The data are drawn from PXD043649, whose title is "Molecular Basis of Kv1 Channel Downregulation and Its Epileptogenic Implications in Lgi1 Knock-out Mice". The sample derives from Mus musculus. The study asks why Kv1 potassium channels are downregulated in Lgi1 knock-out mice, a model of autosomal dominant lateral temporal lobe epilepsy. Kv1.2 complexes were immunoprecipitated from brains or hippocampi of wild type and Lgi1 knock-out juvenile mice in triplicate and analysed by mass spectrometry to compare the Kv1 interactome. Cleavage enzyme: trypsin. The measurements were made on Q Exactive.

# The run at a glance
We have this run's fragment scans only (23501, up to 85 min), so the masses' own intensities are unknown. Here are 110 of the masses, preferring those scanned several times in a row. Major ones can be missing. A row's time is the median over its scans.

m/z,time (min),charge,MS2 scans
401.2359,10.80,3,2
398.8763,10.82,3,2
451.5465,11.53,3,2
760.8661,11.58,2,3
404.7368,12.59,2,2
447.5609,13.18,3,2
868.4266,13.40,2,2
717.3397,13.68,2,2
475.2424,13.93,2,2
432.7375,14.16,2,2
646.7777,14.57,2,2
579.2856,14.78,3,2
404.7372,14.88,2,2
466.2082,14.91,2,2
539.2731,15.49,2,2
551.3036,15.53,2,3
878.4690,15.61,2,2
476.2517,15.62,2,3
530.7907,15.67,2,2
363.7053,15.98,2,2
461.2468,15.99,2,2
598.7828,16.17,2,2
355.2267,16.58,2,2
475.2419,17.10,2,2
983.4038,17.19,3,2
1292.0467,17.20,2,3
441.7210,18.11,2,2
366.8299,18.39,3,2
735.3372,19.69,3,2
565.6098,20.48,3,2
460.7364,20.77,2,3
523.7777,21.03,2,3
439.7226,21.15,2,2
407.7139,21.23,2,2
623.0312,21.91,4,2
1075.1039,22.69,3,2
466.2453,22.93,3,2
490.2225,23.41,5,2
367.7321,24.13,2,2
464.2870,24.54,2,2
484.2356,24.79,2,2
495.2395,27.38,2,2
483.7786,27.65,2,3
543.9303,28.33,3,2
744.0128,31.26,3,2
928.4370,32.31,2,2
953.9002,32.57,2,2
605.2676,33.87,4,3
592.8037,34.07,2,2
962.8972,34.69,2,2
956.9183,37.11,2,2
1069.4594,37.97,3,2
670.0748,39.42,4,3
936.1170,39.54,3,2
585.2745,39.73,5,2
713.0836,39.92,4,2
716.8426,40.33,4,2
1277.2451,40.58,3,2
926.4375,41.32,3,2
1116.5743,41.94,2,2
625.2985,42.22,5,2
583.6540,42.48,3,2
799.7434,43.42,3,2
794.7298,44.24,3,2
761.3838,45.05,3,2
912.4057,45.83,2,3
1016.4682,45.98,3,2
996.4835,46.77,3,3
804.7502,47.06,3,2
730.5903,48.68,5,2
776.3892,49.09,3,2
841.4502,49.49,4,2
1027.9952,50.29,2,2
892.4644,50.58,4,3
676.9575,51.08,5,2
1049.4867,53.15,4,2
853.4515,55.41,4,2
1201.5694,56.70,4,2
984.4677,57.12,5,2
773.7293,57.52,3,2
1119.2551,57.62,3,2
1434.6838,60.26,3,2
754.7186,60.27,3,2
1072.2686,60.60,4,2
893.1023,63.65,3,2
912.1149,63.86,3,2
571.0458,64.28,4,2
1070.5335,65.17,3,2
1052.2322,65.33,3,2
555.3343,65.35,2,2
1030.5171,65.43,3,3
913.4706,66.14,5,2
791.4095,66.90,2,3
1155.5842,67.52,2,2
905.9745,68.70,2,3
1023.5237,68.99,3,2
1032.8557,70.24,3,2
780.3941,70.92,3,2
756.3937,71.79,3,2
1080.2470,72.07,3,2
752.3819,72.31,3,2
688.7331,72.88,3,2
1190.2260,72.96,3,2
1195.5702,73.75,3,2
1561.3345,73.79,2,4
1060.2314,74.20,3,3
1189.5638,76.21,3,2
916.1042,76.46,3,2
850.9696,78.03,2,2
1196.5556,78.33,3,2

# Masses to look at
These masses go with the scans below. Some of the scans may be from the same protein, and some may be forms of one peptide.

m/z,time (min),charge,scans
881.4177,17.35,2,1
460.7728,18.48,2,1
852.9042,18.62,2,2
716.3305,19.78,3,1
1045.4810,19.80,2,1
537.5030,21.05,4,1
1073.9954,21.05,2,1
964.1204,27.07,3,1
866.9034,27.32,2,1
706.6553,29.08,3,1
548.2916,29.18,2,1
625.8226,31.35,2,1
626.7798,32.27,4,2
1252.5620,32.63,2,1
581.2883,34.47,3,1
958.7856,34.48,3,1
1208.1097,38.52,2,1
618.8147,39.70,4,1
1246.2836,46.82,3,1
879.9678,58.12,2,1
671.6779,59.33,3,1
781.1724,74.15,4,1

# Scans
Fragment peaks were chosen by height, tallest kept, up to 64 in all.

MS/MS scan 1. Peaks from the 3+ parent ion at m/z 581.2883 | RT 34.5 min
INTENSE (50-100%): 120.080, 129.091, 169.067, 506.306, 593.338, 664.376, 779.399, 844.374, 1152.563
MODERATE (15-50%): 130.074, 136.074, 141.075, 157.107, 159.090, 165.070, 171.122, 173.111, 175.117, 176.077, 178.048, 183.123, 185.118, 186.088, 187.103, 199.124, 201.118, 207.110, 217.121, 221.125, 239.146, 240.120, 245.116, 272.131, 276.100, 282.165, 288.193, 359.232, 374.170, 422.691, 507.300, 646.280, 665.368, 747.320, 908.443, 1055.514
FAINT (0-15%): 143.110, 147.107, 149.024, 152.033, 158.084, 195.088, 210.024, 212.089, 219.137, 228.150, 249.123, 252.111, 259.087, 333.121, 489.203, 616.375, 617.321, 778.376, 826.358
Ions assigned: 175.117: y1; 506.306: y4; 593.338: y5; 664.376: y6; 779.399: y7; 908.443: y8; 1055.514: y9; 1152.563: y10; 778.376: y13(2+); 186.088: b2; 333.121: b3; 157.107: y1-H2O; 374.170: int. PFE; 120.080: F immonium
Hits:
1. GQM(ox)QKPFEDASFALR isolated at M+1 (confidence 90%)
Source protein: Peptidyl-prolyl cis-trans isomerase NIMA-interacting 1 (Pin1, Q9QUR7)

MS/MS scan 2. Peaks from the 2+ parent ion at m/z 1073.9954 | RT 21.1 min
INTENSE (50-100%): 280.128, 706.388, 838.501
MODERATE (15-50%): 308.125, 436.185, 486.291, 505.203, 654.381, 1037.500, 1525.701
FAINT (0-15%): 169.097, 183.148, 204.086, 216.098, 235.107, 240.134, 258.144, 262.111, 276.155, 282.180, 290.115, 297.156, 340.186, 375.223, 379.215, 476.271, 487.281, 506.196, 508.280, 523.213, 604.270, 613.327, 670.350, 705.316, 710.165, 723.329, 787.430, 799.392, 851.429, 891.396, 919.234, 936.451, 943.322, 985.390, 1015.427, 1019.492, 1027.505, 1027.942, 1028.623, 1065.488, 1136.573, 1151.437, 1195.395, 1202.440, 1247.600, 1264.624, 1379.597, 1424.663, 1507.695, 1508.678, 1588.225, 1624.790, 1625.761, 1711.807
Ions assigned: 276.155: y2; 375.223: y3; 476.271: y4; 613.327: y5; 670.350: y6; 799.392: y7; 936.451: y8; 1037.500: y9; 1136.573: y10; 1264.624: y11; 1424.663: y12; 1525.701: y13; 1711.807: y15; 308.125: b2; 436.185: b3; 523.213: b4; 723.329: b6; 258.144: y2-H2O; 1019.492: y9-H2O; 1247.600: y11-NH3; 1507.695: y13-H2O; 1508.678: y13-NH3; 290.115: b2-H2O; 505.203: b4-H2O; 604.270: b5-H2O; 705.316: b6-H2O; 280.128: a2; 1065.488: precursor-NH3(2+); 216.098: int. QS
Hits:
1. (cam)-SYQSVTC(cam)QVTHEGHTVEK (confidence 75%)

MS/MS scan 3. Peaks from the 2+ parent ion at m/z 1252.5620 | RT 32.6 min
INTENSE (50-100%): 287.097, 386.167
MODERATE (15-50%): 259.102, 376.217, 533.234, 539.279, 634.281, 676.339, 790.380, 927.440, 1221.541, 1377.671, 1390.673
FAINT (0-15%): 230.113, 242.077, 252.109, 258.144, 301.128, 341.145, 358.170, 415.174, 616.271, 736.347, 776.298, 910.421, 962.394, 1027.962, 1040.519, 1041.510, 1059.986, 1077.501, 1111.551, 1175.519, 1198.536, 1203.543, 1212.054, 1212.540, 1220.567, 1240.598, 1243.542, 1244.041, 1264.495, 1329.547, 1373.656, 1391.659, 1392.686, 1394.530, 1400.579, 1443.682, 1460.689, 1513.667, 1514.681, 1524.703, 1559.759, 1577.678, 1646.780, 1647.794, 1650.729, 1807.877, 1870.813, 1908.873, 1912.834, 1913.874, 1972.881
Ions assigned: 376.217: y3; 539.279: y4; 676.339: y5; 790.380: y6; 927.440: y7; 1040.519: y8; 1111.551: y9; 1240.598: y10; 1377.671: y11; 1524.703: y12; 1870.813: y15; 634.281: b6; 1264.495: b11; 1577.678: b14; 258.144: y2-NH3; 910.421: y7-NH3; 1460.689: y12-CH4SO; 1559.759: y13-CH4SO; 616.271: b6-H2O; 776.298: b7-H2O; 962.394: b9-H2O; 1329.547: b12-CH4SO; 1400.579: b13-CH4SO; 1513.667: b14-CH4SO; 1650.729: b15-CH4SO; 1243.542: precursor-H2O(2+); 1244.041: precursor-NH3(2+); 415.174: int. NHY; 1514.681: b14-CH4SO+i
Hits:
1. EGNVFSC(cam)SVM(ox)HEALHNHYTQK (confidence 99%)
Source protein: Anti-dectin-1 15E2 heavy chain (A0A097PUH2)

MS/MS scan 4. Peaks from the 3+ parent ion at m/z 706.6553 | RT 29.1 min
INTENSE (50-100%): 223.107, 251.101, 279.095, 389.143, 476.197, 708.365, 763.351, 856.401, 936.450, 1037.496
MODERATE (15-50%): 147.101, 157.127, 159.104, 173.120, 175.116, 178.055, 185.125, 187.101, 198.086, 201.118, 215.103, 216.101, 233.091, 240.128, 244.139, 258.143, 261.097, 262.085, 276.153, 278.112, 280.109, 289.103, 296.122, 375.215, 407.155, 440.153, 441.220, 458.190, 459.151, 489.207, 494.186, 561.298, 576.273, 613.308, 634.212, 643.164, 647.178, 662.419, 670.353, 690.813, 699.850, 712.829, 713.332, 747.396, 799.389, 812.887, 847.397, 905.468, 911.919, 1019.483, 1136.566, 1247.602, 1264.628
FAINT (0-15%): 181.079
Ions assigned: 276.153: y2; 670.353: y6; 799.389: y7; 936.450: y8; 1037.496: y9; 1136.566: y10; 1264.628: y11; 712.829: y12(2+); 763.351: y13(2+); 812.887: y14(2+); 856.401: y15(2+); 279.095: b2; 407.155: b3; 494.186: b4; 258.143: y2-H2O; 1019.483: y9-H2O; 1247.602: y11-NH3; 847.397: y15-H2O(2+); 911.919: y16-NH3(2+); 389.143: b3-H2O; 251.101: a2; 262.085: int. TC(cam); 489.207: int. VTC(cam)Q; 713.332: y12(2+)+i
Hits:
1. S(fo)YQSVTC(cam)QVTHEGHTVEK (confidence 55%)
2. (fo)-SYQSVTC(cam)QVTHEGHTVEK (confidence 15%)
Localization is not certain.

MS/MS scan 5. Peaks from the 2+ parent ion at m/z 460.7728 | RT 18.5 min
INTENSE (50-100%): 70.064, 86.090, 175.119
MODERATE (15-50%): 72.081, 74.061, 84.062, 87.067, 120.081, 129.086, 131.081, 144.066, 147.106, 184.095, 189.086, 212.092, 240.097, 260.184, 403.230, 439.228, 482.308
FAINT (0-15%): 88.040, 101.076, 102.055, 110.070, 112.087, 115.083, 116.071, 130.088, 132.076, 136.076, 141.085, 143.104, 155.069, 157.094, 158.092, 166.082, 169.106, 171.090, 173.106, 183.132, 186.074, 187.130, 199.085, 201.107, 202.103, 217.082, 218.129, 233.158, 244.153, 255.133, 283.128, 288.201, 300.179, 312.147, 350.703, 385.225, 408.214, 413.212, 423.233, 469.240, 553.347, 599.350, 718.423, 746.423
Ions assigned: 175.119: y1; 288.201: y2; 158.092: y1-NH3; 74.061: a1; 112.087: R-NH3 immonium
Hits:
1. TRSLSSLR isolated at M+1 (confidence 25%)
2. PGRGAPPLR (confidence 20%)
The fragments do not clearly separate these candidates.
Source protein: FRY like transcription coactivator (Fryl, F8VQ05), if the peptide is right

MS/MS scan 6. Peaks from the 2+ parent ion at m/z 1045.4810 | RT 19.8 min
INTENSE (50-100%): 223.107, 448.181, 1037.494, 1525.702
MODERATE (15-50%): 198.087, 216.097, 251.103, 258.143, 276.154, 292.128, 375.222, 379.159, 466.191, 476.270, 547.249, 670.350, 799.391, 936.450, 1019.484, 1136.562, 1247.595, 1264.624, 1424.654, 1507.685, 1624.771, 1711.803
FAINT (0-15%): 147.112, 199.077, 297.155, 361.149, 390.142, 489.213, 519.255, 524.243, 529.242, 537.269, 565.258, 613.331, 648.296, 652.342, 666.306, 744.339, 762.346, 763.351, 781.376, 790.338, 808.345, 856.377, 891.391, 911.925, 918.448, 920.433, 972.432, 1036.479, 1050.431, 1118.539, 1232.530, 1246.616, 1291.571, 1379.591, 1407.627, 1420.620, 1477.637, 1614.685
Ions assigned: 147.112: y1; 276.154: y2; 375.222: y3; 476.270: y4; 613.331: y5; 670.350: y6; 799.391: y7; 936.450: y8; 1037.494: y9; 519.255: y9(2+); 1136.562: y10; 1264.624: y11; 1424.654: y12; 1525.702: y13; 763.351: y13(2+); 1624.771: y14; 1711.803: y15; 920.433: y16(2+); 251.103: b2; 379.159: b3; 466.191: b4; 565.258: b5; 666.306: b6; 1291.571: b11; 1420.620: b12; 1477.637: b13; 1614.685: b14; 972.432: b17(2+); 258.143: y2-H2O; 652.342: y6-H2O; 781.376: y7-H2O; 918.448: y8-H2O; 1019.484: y9-H2O; 1246.616: y11-H2O; 1247.595: y11-NH3; 1407.627: y12-NH3; 1507.685: y13-H2O; 911.925: y16-NH3(2+); 361.149: b3-H2O; 448.181: b4-H2O; 547.249: b5-H2O; 648.296: b6-H2O; 223.107: a2; 537.269: a5; 1036.479: precursor-H2O(2+); 198.087: int. QS-H2O; 216.097: int. QS; 292.128: int. YQ; 390.142: int. TC(cam)Q; 489.213: int. VTC(cam)Q
Hits:
1. SYQSVTC(cam)QVTHEGHTVEK (confidence 99%)

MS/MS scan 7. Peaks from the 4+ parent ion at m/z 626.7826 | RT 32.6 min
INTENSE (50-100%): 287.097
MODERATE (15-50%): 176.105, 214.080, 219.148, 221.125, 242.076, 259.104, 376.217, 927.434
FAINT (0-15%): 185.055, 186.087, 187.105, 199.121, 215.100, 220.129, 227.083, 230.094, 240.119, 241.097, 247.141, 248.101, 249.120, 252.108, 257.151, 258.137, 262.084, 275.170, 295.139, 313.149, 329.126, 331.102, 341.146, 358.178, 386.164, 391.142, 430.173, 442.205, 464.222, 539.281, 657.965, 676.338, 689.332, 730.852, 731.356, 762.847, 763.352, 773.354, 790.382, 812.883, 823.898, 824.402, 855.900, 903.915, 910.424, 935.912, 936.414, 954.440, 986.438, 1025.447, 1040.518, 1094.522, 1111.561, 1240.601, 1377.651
Same neutral mass as scan 3, in a different charge state and at about the same time. The peaks in common include that scan's y4, y5, y6, y7, y8, y9, y10 and y11.
Ions assigned: 275.170: y2; 376.217: y3; 539.281: y4; 676.338: y5; 790.382: y6; 927.434: y7; 464.222: y7(2+); 1040.518: y8; 1111.561: y9; 1240.601: y10; 1377.651: y11; 689.332: y11(2+); 762.847: y12(2+); 855.900: y14(2+); 935.912: y15(2+); 773.354: y19(3+); 910.424: y7-NH3; 1094.522: y9-NH3; 730.852: y12-CH4SO(2+); 823.898: y14-CH4SO(2+); 903.915: y15-CH4SO(2+); 731.356: y12-CH4SO(2+)+i; 763.352: y12(2+)+i; 824.402: y14-CH4SO(2+)+i; 936.414: y15(2+)+i
Hits:
1. EGNVFSC(cam)SVM(ox)HEALHNHYTQK (confidence 99%)
Source protein: Anti-dectin-1 15E2 heavy chain (A0A097PUH2)

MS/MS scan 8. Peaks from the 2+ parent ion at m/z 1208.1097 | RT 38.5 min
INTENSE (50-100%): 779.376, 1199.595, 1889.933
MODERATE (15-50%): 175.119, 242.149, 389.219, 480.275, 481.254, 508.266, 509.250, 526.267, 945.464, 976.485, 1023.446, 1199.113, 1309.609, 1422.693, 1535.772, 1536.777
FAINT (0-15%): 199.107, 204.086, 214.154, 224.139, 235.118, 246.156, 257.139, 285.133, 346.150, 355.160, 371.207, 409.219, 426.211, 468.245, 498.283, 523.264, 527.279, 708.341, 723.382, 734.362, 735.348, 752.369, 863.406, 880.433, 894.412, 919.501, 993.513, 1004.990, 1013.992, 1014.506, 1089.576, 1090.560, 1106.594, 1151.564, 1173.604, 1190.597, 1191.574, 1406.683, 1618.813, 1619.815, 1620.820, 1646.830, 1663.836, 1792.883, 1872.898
Ions assigned: 175.119: y1; 246.156: y2; 409.219: y3; 523.264: y4; 708.341: y6; 779.376: y7; 894.412: y8; 1023.446: y9; 1309.609: y12; 1422.693: y13; 1535.772: y14; 1663.836: y15; 1792.883: y16; 1889.933: y17; 945.464: y17(2+); 1013.992: y18(2+); 242.149: b2; 389.219: b3; 752.369: b6; 880.433: b7; 993.513: b8; 1106.594: b9; 1646.830: y15-NH3; 1872.898: y17-NH3; 1004.990: y18-H2O(2+); 224.139: b2-H2O; 371.207: b3-H2O; 508.266: b4-H2O; 509.250: b4-NH3; 734.362: b6-H2O; 735.348: b6-NH3; 863.406: b7-NH3; 976.485: b8-NH3; 1089.576: b9-NH3; 1618.813: b14-H2O; 1619.815: b14-NH3; 214.154: a2; 1199.113: precursor-H2O(2+); 1199.595: precursor-NH3(2+); 235.118: int. HP; 257.139: int. FH-CO; 285.133: int. FH; 355.160: int. PEQ; 468.245: int. PEQL; 1536.777: y14+i; 1620.820: b14-NH3+i
Hits:
1. QLFHPEQLITGKEDAANNYAR (confidence 99%)
Source protein: Tubulin alpha-1A chain (Tuba1a, P68369) (or a close relative)

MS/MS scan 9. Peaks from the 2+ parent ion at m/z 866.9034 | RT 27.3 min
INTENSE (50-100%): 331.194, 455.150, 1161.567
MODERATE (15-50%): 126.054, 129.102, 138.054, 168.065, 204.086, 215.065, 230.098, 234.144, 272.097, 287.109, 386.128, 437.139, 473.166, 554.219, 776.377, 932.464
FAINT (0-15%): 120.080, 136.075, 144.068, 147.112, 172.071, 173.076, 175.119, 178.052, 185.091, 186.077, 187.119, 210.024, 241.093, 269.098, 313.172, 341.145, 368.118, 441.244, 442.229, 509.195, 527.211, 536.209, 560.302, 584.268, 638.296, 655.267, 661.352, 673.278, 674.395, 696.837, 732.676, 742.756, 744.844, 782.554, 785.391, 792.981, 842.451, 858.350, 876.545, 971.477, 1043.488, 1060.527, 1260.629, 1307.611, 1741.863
Ions assigned: 147.112: y1; 234.144: y2; 331.194: y3; 560.302: y5; 661.352: y6; 776.377: y7; 932.464: y9; 1060.527: y10; 1161.567: y11; 1260.629: y12; 215.065: b2; 386.128: b4; 473.166: b5; 673.278: b7; 858.350: b9; 129.102: y1-H2O; 441.244: y4-H2O; 442.229: y4-NH3; 1043.488: y10-NH3; 368.118: b4-H2O; 455.150: b5-H2O; 554.219: b6-H2O; 655.267: b7-H2O; 172.071: int. GN; 185.091: int. PS
Hits:
1. (fo)-ADGNSVTQGVDTTQPSK (confidence 85%)

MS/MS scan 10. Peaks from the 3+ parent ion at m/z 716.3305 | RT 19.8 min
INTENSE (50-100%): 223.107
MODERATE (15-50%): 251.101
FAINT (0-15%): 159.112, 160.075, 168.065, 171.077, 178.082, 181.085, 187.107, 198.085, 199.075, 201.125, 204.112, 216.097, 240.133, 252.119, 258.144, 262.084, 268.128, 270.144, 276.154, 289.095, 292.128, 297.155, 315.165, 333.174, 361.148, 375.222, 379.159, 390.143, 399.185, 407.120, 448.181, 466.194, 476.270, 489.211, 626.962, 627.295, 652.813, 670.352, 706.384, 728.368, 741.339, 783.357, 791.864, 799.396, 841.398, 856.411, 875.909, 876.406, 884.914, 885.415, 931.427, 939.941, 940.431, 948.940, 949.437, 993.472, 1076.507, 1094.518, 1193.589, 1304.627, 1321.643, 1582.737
Ions assigned: no ion series assigned
Hits: none found

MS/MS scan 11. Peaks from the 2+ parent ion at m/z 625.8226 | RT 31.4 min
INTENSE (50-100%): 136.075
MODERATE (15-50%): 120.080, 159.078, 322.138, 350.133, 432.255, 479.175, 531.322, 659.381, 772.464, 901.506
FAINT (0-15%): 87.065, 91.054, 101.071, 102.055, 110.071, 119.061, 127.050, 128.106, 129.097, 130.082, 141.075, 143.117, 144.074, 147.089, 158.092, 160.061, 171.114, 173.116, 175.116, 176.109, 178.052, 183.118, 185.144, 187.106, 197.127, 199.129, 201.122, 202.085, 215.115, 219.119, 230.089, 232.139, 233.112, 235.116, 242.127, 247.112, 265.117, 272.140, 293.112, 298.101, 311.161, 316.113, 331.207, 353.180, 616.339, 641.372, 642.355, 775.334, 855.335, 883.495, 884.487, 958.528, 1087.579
Ions assigned: 175.116: y1; 232.139: y2; 331.207: y3; 432.255: y4; 531.322: y5; 659.381: y6; 772.464: y7; 901.506: y8; 1087.579: y9; 350.133: b2; 479.175: b3; 158.092: y1-NH3; 215.115: y2-NH3; 641.372: y6-H2O; 642.355: y6-NH3; 883.495: y8-H2O; 884.487: y8-NH3; 322.138: a2; 201.122: int. VT; 298.101: int. E(cam)E-H2O; 316.113: int. E(cam)E; 101.071: Q immonium; 102.055: E immonium; 136.075: Y immonium
Hits:
1. YE(cam)ELQVTVGR (confidence 60%)
2. (cam)-YEELQVTVGR (confidence 15%)
Localization is not certain.
Source protein: Keratin, type II cytoskeletal 2 epidermal (KRT2, P35908, Homo sapiens) (or a close relative), a common contaminant, if the peptide is right

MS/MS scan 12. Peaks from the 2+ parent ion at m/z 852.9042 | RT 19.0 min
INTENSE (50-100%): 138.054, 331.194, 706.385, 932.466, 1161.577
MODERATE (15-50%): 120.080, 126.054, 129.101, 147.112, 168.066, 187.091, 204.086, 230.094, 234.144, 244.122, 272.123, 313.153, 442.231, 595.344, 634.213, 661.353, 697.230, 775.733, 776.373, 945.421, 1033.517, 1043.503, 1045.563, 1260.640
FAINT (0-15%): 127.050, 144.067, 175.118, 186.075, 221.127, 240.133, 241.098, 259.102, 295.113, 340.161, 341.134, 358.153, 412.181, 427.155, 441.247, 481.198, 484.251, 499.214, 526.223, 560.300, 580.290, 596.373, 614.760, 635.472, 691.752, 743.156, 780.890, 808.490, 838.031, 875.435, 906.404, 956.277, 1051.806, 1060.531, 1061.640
Compared with scan 9, this peptide measures about 28.00 Da lighter. Recurring here: that scan's y3, y5, y6, y7, y9, y10, y11 and y12.
Ions assigned: 147.112: y1; 234.144: y2; 331.194: y3; 560.300: y5; 661.353: y6; 776.373: y7; 875.435: y8; 932.466: y9; 1060.531: y10; 1161.577: y11; 1260.640: y12; 129.101: y1-H2O; 441.247: y4-H2O; 442.231: y4-NH3; 1043.503: y10-NH3; 427.155: b5-H2O; 526.223: b6-H2O; 259.102: int. GNS; 272.123: int. GVD
Hits:
1. ADGNSVTQGVDTTQPSK (confidence 99%)

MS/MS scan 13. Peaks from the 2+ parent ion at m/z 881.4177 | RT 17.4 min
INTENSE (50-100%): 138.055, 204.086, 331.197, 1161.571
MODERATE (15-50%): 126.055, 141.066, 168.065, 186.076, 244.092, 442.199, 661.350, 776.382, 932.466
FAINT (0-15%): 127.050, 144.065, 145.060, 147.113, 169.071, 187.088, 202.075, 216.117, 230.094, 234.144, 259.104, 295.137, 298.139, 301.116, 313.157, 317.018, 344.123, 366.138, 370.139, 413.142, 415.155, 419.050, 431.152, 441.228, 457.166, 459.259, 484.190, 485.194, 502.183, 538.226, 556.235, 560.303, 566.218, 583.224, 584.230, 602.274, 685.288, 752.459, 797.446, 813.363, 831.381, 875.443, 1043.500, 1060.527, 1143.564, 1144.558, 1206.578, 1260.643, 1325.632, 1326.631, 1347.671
Ions assigned: 147.113: y1; 234.144: y2; 331.197: y3; 459.259: y4; 560.303: y5; 661.350: y6; 776.382: y7; 875.443: y8; 932.466: y9; 1060.527: y10; 1161.571: y11; 1260.643: y12; 1347.671: y13; 244.092: b2; 301.116: b3; 415.155: b4; 502.183: b5; 1043.500: y10-NH3; 1143.564: y11-H2O; 584.230: b6-NH3; 259.104: int. GNS; 431.152: int. D(cam)GNS; 1144.558: y11-H2O+i
Hits:
1. AD(cam)GNSVTQGVDTTQPSK (confidence 45%)
2. (cam)-ADGNSVTQGVDTTQPSK (confidence 25%)
Localization is not certain.

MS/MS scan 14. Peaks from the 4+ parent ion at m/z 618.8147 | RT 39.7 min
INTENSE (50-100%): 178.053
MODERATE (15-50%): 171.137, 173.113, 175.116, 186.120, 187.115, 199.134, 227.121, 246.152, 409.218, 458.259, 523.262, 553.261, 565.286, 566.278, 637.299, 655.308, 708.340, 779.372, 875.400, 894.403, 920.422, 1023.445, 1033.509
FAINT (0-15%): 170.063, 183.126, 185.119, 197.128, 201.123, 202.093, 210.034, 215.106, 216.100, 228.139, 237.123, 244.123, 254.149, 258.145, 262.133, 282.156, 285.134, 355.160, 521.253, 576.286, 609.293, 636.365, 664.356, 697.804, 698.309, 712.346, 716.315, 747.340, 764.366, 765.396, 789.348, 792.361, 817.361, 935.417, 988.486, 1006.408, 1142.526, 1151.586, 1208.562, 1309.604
Ions assigned: 175.116: y1; 246.152: y2; 409.218: y3; 523.262: y4; 262.133: y4(2+); 637.299: y5; 708.340: y6; 779.372: y7; 894.403: y8; 1023.445: y9; 1208.562: y11; 1309.604: y12; 655.308: y12(2+); 565.286: b14(3+); 1006.408: y9-NH3; 566.278: b4-NH3; 792.361: b6-NH3; 920.422: b7-NH3; 1033.509: b8-NH3; 355.160: int. PEQ
Hits:
1. QLFH(cam)PEQLITGKEDAANNYAR (confidence 35%)
2. (cam)-QLFHPEQLITGKEDAANNYAR (confidence 30%)
Localization is not certain.
Source protein: Tubulin alpha-1A chain (Tuba1a, P68369) (or a close relative), if the peptide is right

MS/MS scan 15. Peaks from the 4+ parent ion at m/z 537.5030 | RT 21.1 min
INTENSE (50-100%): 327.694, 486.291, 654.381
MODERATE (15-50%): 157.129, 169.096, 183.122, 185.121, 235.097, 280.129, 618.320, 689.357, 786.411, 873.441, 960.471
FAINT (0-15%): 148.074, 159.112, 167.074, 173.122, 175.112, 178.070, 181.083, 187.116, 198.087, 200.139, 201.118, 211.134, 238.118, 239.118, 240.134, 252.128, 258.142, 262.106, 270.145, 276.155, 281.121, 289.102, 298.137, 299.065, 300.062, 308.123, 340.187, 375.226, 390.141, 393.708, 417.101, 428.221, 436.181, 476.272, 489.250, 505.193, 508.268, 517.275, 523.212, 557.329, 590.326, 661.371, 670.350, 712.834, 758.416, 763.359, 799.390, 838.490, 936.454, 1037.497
Compared with scan 6, the neutral mass is about 57.04 Da heavier. The peaks in common include scan 6's y2, y3, y4, y6, y7, y8, y9 and y13(2+).
Ions assigned: 276.155: y2; 375.226: y3; 476.272: y4; 670.350: y6; 799.390: y7; 936.454: y8; 1037.497: y9; 712.834: y12(2+); 763.359: y13(2+); 308.123: b2; 436.181: b3; 523.212: b4; 258.142: y2-H2O; 280.129: a2
Hits:
1. (cam)-SYQSVTC(cam)QVTHEGHTVEK (confidence 70%)

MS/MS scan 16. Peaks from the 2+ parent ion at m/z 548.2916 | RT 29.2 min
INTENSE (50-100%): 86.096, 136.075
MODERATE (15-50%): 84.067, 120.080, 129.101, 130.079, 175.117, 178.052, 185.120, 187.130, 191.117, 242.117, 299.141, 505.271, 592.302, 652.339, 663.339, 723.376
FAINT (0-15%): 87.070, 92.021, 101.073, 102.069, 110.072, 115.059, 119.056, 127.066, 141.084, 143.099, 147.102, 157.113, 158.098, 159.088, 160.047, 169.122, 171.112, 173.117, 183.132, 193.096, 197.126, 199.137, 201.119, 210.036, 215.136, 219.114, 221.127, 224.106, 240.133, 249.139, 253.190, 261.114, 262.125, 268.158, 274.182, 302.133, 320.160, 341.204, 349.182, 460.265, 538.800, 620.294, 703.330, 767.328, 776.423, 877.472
Ions assigned: 175.117: y1; 349.182: y3; 505.271: y5; 652.339: y6; 723.376: y7; 86.096: L/I immonium; 120.080: F immonium
Hits:
1. ASTLAFGVSSR (confidence 75%)

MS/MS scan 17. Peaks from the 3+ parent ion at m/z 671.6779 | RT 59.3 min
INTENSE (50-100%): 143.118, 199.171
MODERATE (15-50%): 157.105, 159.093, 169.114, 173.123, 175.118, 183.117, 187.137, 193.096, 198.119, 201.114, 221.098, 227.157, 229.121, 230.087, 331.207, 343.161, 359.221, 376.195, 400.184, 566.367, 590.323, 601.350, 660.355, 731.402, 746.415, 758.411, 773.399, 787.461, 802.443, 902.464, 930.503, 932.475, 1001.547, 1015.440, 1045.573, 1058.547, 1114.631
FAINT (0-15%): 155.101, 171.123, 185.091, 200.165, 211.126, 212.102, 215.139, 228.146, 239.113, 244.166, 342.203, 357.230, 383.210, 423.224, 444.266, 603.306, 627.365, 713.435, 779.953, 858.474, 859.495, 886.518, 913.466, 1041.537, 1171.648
Ions assigned: 175.118: y1; 603.306: y5; 731.402: y6; 802.443: y7; 930.503: y8; 1058.547: y9; 1171.648: y10; 400.184: b3; 228.146: y2-H2O; 229.121: y4-NH3(2+); 913.466: y8-NH3; 1041.537: y9-NH3; 143.118: a1; 343.161: int. NDL
Hits:
1. (cam)-LNDLEEALQQAKEDLAR (confidence 35%)
2. LNDLEE(cam)ALQQAKEDLAR (confidence 15%)
3. LNDLE(cam)EALQQAKEDLAR (confidence 10%)
4. LND(cam)LEEALQQAKEDLAR (confidence 10%)
Localization is not certain.
Source protein: Keratin, type II cytoskeletal 2 epidermal (KRT2, P35908, Homo sapiens) (or a close relative), a common contaminant, if the peptide is right

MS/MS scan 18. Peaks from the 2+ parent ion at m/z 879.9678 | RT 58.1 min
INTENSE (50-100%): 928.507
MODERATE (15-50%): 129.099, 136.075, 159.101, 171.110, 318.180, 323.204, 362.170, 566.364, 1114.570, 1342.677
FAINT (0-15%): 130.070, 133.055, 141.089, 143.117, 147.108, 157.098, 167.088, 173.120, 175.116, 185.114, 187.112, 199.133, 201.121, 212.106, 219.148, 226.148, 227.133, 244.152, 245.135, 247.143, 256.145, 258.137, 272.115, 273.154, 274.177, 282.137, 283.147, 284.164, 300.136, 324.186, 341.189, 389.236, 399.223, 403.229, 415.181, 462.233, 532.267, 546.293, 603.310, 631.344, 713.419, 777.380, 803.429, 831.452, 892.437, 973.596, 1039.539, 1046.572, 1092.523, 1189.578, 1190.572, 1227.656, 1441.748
Ions assigned: 175.116: y1; 403.229: y3; 631.344: y5; 831.452: y7; 928.507: y8; 1114.570: y9; 1227.656: y10; 1342.677: y11; 1441.748: y12; 171.110: b2; 318.180: b3; 532.267: b5; 143.117: a2; 362.170: int. FVD; 415.181: int. DLE(cam)
Hits:
1. AVFVDLE(cam)PTVIDEVR (confidence 90%)
Source protein: Tubulin alpha-1A chain (Tuba1a, P68369) (or a close relative)

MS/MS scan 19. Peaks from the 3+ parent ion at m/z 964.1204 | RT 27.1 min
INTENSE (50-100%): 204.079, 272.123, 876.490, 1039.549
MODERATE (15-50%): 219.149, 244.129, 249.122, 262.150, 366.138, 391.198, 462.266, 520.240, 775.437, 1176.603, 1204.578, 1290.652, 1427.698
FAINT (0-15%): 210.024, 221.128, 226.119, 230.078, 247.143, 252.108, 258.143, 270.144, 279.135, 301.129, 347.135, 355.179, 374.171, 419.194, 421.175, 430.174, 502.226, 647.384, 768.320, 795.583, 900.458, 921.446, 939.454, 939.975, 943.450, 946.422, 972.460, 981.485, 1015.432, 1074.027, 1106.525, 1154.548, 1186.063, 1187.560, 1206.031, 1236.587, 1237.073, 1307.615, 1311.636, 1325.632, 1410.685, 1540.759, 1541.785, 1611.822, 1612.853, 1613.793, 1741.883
Ions assigned: 262.150: y2; 462.266: y4; 647.384: y5; 775.437: y6; 876.490: y7; 1039.549: y8; 1176.603: y9; 1290.652: y10; 1427.698: y11; 1611.822: y13; 939.454: y15(2+); 1186.063: y19(2+); 1236.587: y20(2+); 272.123: b3; 419.194: b4; 520.240: b5; 1410.685: y11-NH3; 1204.578: y20-CH4SO(2+); 502.226: b5-H2O; 1206.031: b20-H2O(2+); 244.129: a3; 391.198: a4; 219.149: int. VF-CO; 221.128: int. FT-CO; 247.143: int. VF; 249.122: int. FT; 252.108: int. HN; 301.129: int. HY; 347.135: int. C(cam)SV
Hits:
1. GDVFTC(cam)SVM(ox)HEALHNHYTQK(cam)SISR (confidence 90%)

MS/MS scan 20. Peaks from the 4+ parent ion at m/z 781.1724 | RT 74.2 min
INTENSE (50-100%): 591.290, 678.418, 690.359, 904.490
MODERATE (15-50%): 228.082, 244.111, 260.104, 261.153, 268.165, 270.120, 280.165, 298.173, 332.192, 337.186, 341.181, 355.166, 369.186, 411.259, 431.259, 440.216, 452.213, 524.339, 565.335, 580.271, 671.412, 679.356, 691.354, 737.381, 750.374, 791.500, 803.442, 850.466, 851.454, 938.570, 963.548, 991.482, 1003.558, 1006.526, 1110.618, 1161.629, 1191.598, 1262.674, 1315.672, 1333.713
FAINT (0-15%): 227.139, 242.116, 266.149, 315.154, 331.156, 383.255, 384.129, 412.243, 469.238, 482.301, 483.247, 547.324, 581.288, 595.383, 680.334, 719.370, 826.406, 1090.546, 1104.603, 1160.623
Ions assigned: 261.153: y2; 332.192: y3; 431.259: y4; 591.290: y5; 690.359: y6; 803.442: y7; 904.490: y8; 1003.558: y9; 1104.603: y10; 1161.629: y11; 1262.674: y12; 1333.713: y13; 1006.526: y20(2+); 440.216: b4; 737.381: b7; 850.466: b8; 963.548: b9; 1110.618: b10; 719.370: b7-H2O; 242.116: a2; 341.181: a3; 260.104: int. VC(cam); 266.149: int. PPA; 268.165: int. PVA; 280.165: int. PTV-H2O; 298.173: int. PTV; 337.186: int. PPAA; 411.259: int. PTVL; 452.213: int. PPAAD; 565.335: int. PVAPTV; 580.271: int. PPAADQ; 671.412: int. PTVLIF
Hits:
1. D(cam)PVAPTVLIFPPAADQVATGTVTIVC(cam)VANK (confidence 50%)
2. (cam)-DPVAPTVLIFPPAADQVATGTVTIVC(cam)VANK (confidence 15%)
Localization is not certain.

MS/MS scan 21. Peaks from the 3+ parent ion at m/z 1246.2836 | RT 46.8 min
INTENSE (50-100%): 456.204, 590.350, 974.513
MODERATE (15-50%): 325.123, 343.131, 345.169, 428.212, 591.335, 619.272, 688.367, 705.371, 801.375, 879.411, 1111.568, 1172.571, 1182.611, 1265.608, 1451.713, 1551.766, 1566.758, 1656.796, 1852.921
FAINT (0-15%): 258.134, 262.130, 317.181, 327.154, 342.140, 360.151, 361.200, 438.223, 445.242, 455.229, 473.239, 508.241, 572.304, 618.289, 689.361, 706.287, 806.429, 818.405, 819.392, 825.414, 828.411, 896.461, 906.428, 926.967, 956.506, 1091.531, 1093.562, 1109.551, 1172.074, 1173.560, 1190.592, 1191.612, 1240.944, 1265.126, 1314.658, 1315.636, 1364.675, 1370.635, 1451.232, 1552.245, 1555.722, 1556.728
Ions assigned: 590.350: y5; 705.371: y6; 806.429: y7; 974.513: y9; 1111.568: y10; 1182.611: y11; 1555.722: y14; 1656.796: y15; 1852.921: y17; 926.967: y17(2+); 1172.074: y22(2+); 1265.126: y24(2+); 1314.658: y25(2+); 1451.232: y28(2+); 360.151: b4; 473.239: b5; 1109.551: b11; 956.506: y9-H2O; 1093.562: y10-H2O; 689.361: y13-H2O(2+); 342.140: b4-H2O; 343.131: b4-NH3; 455.229: b5-H2O; 456.204: b5-NH3; 618.289: b6-H2O; 619.272: b6-NH3; 818.405: b8-H2O; 819.392: b8-NH3; 906.428: b9-NH3; 1091.531: b11-H2O; 1190.592: b12-H2O; 1191.612: b12-NH3; 445.242: a5; 1172.571: y22(2+)+i; 1556.728: y14+i
Hits:
1. QSSGLYSLSSVVSVTSSSQPVTC(cam)NVAHPATN(deam)TKVDK (confidence 80%)

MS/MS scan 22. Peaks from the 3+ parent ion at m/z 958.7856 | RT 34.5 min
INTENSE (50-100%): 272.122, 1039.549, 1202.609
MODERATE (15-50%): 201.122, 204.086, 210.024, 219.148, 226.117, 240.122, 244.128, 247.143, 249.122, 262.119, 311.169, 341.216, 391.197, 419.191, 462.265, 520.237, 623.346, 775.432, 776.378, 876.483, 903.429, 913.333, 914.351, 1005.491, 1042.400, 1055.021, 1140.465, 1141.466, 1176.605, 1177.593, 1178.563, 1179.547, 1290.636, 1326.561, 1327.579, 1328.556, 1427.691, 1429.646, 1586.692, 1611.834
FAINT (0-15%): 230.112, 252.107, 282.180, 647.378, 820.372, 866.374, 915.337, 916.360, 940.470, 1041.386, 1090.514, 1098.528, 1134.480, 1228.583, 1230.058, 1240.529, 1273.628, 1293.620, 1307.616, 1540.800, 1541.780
Compared with scan 19, the neutral mass is about 16.00 Da lighter. The peaks in common include that scan's y5, y6, y7, y8, y9, y10, y11 and y13. Shifted by that mass, divided by the ion's charge: scan 19's y20(2+) to 1228.583.
Ions assigned: 462.265: y4; 647.378: y5; 775.432: y6; 876.483: y7; 1039.549: y8; 1176.605: y9; 1290.636: y10; 1427.691: y11; 1540.800: y12; 1611.834: y13; 1228.583: y20(2+); 272.122: b3; 419.191: b4; 520.237: b5; 866.374: b8; 1134.480: b10; 1273.628: y10-NH3; 1293.620: y21-NH3(2+); 1429.646: b13-H2O; 244.128: a3; 391.197: a4; 201.122: int. SI; 219.148: int. VF-CO; 230.112: int. TQ; 247.143: int. VF; 249.122: int. FT; 252.107: int. HN
Hits:
1. GDVFTC(cam)SVMHEALHNHYTQK(cam)SISR (confidence 90%)

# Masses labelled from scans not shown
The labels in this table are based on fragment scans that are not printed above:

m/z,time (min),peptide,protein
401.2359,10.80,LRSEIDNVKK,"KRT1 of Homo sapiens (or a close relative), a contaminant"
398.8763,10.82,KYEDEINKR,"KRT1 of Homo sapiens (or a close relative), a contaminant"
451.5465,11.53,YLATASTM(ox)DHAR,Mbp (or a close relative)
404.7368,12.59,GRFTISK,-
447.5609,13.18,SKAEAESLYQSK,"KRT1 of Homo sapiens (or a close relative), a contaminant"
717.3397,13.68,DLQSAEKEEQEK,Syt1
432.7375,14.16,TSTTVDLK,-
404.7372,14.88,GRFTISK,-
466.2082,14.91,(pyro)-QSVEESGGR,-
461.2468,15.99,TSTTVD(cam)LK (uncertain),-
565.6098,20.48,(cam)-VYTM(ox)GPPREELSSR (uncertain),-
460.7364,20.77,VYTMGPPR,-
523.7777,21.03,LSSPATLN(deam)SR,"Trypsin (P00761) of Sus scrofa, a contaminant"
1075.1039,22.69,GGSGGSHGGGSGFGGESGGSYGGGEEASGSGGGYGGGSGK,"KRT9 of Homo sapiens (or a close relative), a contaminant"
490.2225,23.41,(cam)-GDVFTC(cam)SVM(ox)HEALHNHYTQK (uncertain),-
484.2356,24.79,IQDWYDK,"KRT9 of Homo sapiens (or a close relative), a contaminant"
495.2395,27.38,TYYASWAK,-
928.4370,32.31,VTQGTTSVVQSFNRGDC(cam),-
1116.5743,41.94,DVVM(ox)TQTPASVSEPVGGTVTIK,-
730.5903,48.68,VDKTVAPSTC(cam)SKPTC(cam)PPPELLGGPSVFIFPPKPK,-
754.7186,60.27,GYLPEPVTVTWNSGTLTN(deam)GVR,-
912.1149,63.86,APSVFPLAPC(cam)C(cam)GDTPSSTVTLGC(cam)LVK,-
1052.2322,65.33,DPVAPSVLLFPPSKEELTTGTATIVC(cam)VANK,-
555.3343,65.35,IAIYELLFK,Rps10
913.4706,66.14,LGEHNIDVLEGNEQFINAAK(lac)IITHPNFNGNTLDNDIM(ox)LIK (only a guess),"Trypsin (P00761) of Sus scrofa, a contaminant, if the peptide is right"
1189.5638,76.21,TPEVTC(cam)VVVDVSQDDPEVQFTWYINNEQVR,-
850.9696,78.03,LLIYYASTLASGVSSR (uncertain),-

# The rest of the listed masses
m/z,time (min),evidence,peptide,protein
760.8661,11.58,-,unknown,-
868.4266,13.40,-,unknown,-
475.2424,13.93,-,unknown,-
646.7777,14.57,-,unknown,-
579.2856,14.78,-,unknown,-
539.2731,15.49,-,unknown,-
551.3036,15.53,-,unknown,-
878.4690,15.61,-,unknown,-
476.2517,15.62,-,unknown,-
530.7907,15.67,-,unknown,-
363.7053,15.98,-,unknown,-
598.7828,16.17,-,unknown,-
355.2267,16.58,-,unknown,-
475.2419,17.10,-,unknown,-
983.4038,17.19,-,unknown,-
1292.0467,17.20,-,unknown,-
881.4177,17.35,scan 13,AD(cam)GNSVTQGVDTTQPSK (only a guess),-
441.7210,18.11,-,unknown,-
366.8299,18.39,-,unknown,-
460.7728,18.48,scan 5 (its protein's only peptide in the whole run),TRSLSSLR isolated at M+1 (only a guess),"Fryl, if the peptide is right (rests on one peptide)"
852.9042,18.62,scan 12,ADGNSVTQGVDTTQPSK,-
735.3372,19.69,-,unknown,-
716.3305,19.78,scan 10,unknown,-
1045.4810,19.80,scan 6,SYQSVTC(cam)QVTHEGHTVEK,-
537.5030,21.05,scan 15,(cam)-SYQSVTC(cam)QVTHEGHTVEK (uncertain),-
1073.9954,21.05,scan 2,(cam)-SYQSVTC(cam)QVTHEGHTVEK (uncertain),-
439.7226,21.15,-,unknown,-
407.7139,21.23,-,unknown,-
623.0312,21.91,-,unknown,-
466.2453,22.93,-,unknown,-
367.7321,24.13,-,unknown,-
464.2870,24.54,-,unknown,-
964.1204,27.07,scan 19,GDVFTC(cam)SVM(ox)HEALHNHYTQK(cam)SISR,-
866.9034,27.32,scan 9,(fo)-ADGNSVTQGVDTTQPSK,-
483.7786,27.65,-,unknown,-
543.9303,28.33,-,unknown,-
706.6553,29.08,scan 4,S(fo)YQSVTC(cam)QVTHEGHTVEK (uncertain),-
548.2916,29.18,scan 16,ASTLAFGVSSR (uncertain),-
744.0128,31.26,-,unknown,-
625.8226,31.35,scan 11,YE(cam)ELQVTVGR (uncertain),"KRT2 of Homo sapiens (or a close relative), a contaminant, if the peptide is right"
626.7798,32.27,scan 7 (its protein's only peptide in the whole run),EGNVFSC(cam)SVM(ox)HEALHNHYTQK,Anti-dectin-1 15E2 heavy chain (A0A097PUH2) (rests on one peptide)
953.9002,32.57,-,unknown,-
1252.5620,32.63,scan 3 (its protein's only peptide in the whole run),EGNVFSC(cam)SVM(ox)HEALHNHYTQK,Anti-dectin-1 15E2 heavy chain (A0A097PUH2) (rests on one peptide)
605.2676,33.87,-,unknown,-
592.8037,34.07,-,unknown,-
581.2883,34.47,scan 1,GQM(ox)QKPFEDASFALR isolated at M+1,Pin1
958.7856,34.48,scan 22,GDVFTC(cam)SVMHEALHNHYTQK(cam)SISR,-
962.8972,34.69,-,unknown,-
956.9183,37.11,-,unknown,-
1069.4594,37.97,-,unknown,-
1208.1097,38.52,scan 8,QLFHPEQLITGKEDAANNYAR,Tuba1a (or a close relative)
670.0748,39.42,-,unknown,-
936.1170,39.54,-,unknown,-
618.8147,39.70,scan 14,QLFH(cam)PEQLITGKEDAANNYAR (only a guess),"Tuba1a (or a close relative), if the peptide is right"
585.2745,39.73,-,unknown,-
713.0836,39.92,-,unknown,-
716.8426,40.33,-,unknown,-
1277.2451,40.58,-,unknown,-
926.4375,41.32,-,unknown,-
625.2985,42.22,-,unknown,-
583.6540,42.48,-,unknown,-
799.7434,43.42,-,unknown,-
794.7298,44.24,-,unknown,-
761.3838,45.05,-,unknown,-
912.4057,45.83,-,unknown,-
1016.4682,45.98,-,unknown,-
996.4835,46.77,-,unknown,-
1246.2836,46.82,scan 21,QSSGLYSLSSVVSVTSSSQPVTC(cam)NVAHPATN(deam)TKVDK (uncertain),-
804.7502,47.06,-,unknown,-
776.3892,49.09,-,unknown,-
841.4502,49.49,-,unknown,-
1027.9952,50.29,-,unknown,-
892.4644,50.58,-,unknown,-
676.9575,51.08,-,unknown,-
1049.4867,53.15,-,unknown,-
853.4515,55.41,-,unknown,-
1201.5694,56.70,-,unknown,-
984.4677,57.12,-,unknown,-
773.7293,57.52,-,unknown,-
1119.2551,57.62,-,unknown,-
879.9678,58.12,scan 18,AVFVDLE(cam)PTVIDEVR,Tuba1a (or a close relative)
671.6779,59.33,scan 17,(cam)-LNDLEEALQQAKEDLAR (only a guess),"KRT2 of Homo sapiens (or a close relative), a contaminant, if the peptide is right"
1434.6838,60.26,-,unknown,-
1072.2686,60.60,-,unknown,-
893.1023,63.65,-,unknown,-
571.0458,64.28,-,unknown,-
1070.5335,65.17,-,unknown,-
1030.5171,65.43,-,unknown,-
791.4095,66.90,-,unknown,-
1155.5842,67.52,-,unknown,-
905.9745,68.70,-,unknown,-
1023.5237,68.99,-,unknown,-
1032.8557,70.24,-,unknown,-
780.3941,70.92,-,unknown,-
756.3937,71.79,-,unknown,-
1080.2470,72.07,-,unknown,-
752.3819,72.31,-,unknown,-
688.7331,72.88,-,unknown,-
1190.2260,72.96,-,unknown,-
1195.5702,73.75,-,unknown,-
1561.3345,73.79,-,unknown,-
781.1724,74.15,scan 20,D(cam)PVAPTVLIFPPAADQVATGTVTIVC(cam)VANK (uncertain),-
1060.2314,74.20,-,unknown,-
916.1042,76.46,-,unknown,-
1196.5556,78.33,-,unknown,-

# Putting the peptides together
- Scans 8 and 18: 2 peptides of Tubulin alpha-1A chain (Tuba1a, P68369). These scans cover residues 65-79 and 85-105 of its 451 residues. Each could also come from a close relative. Scan 14 may belong here too.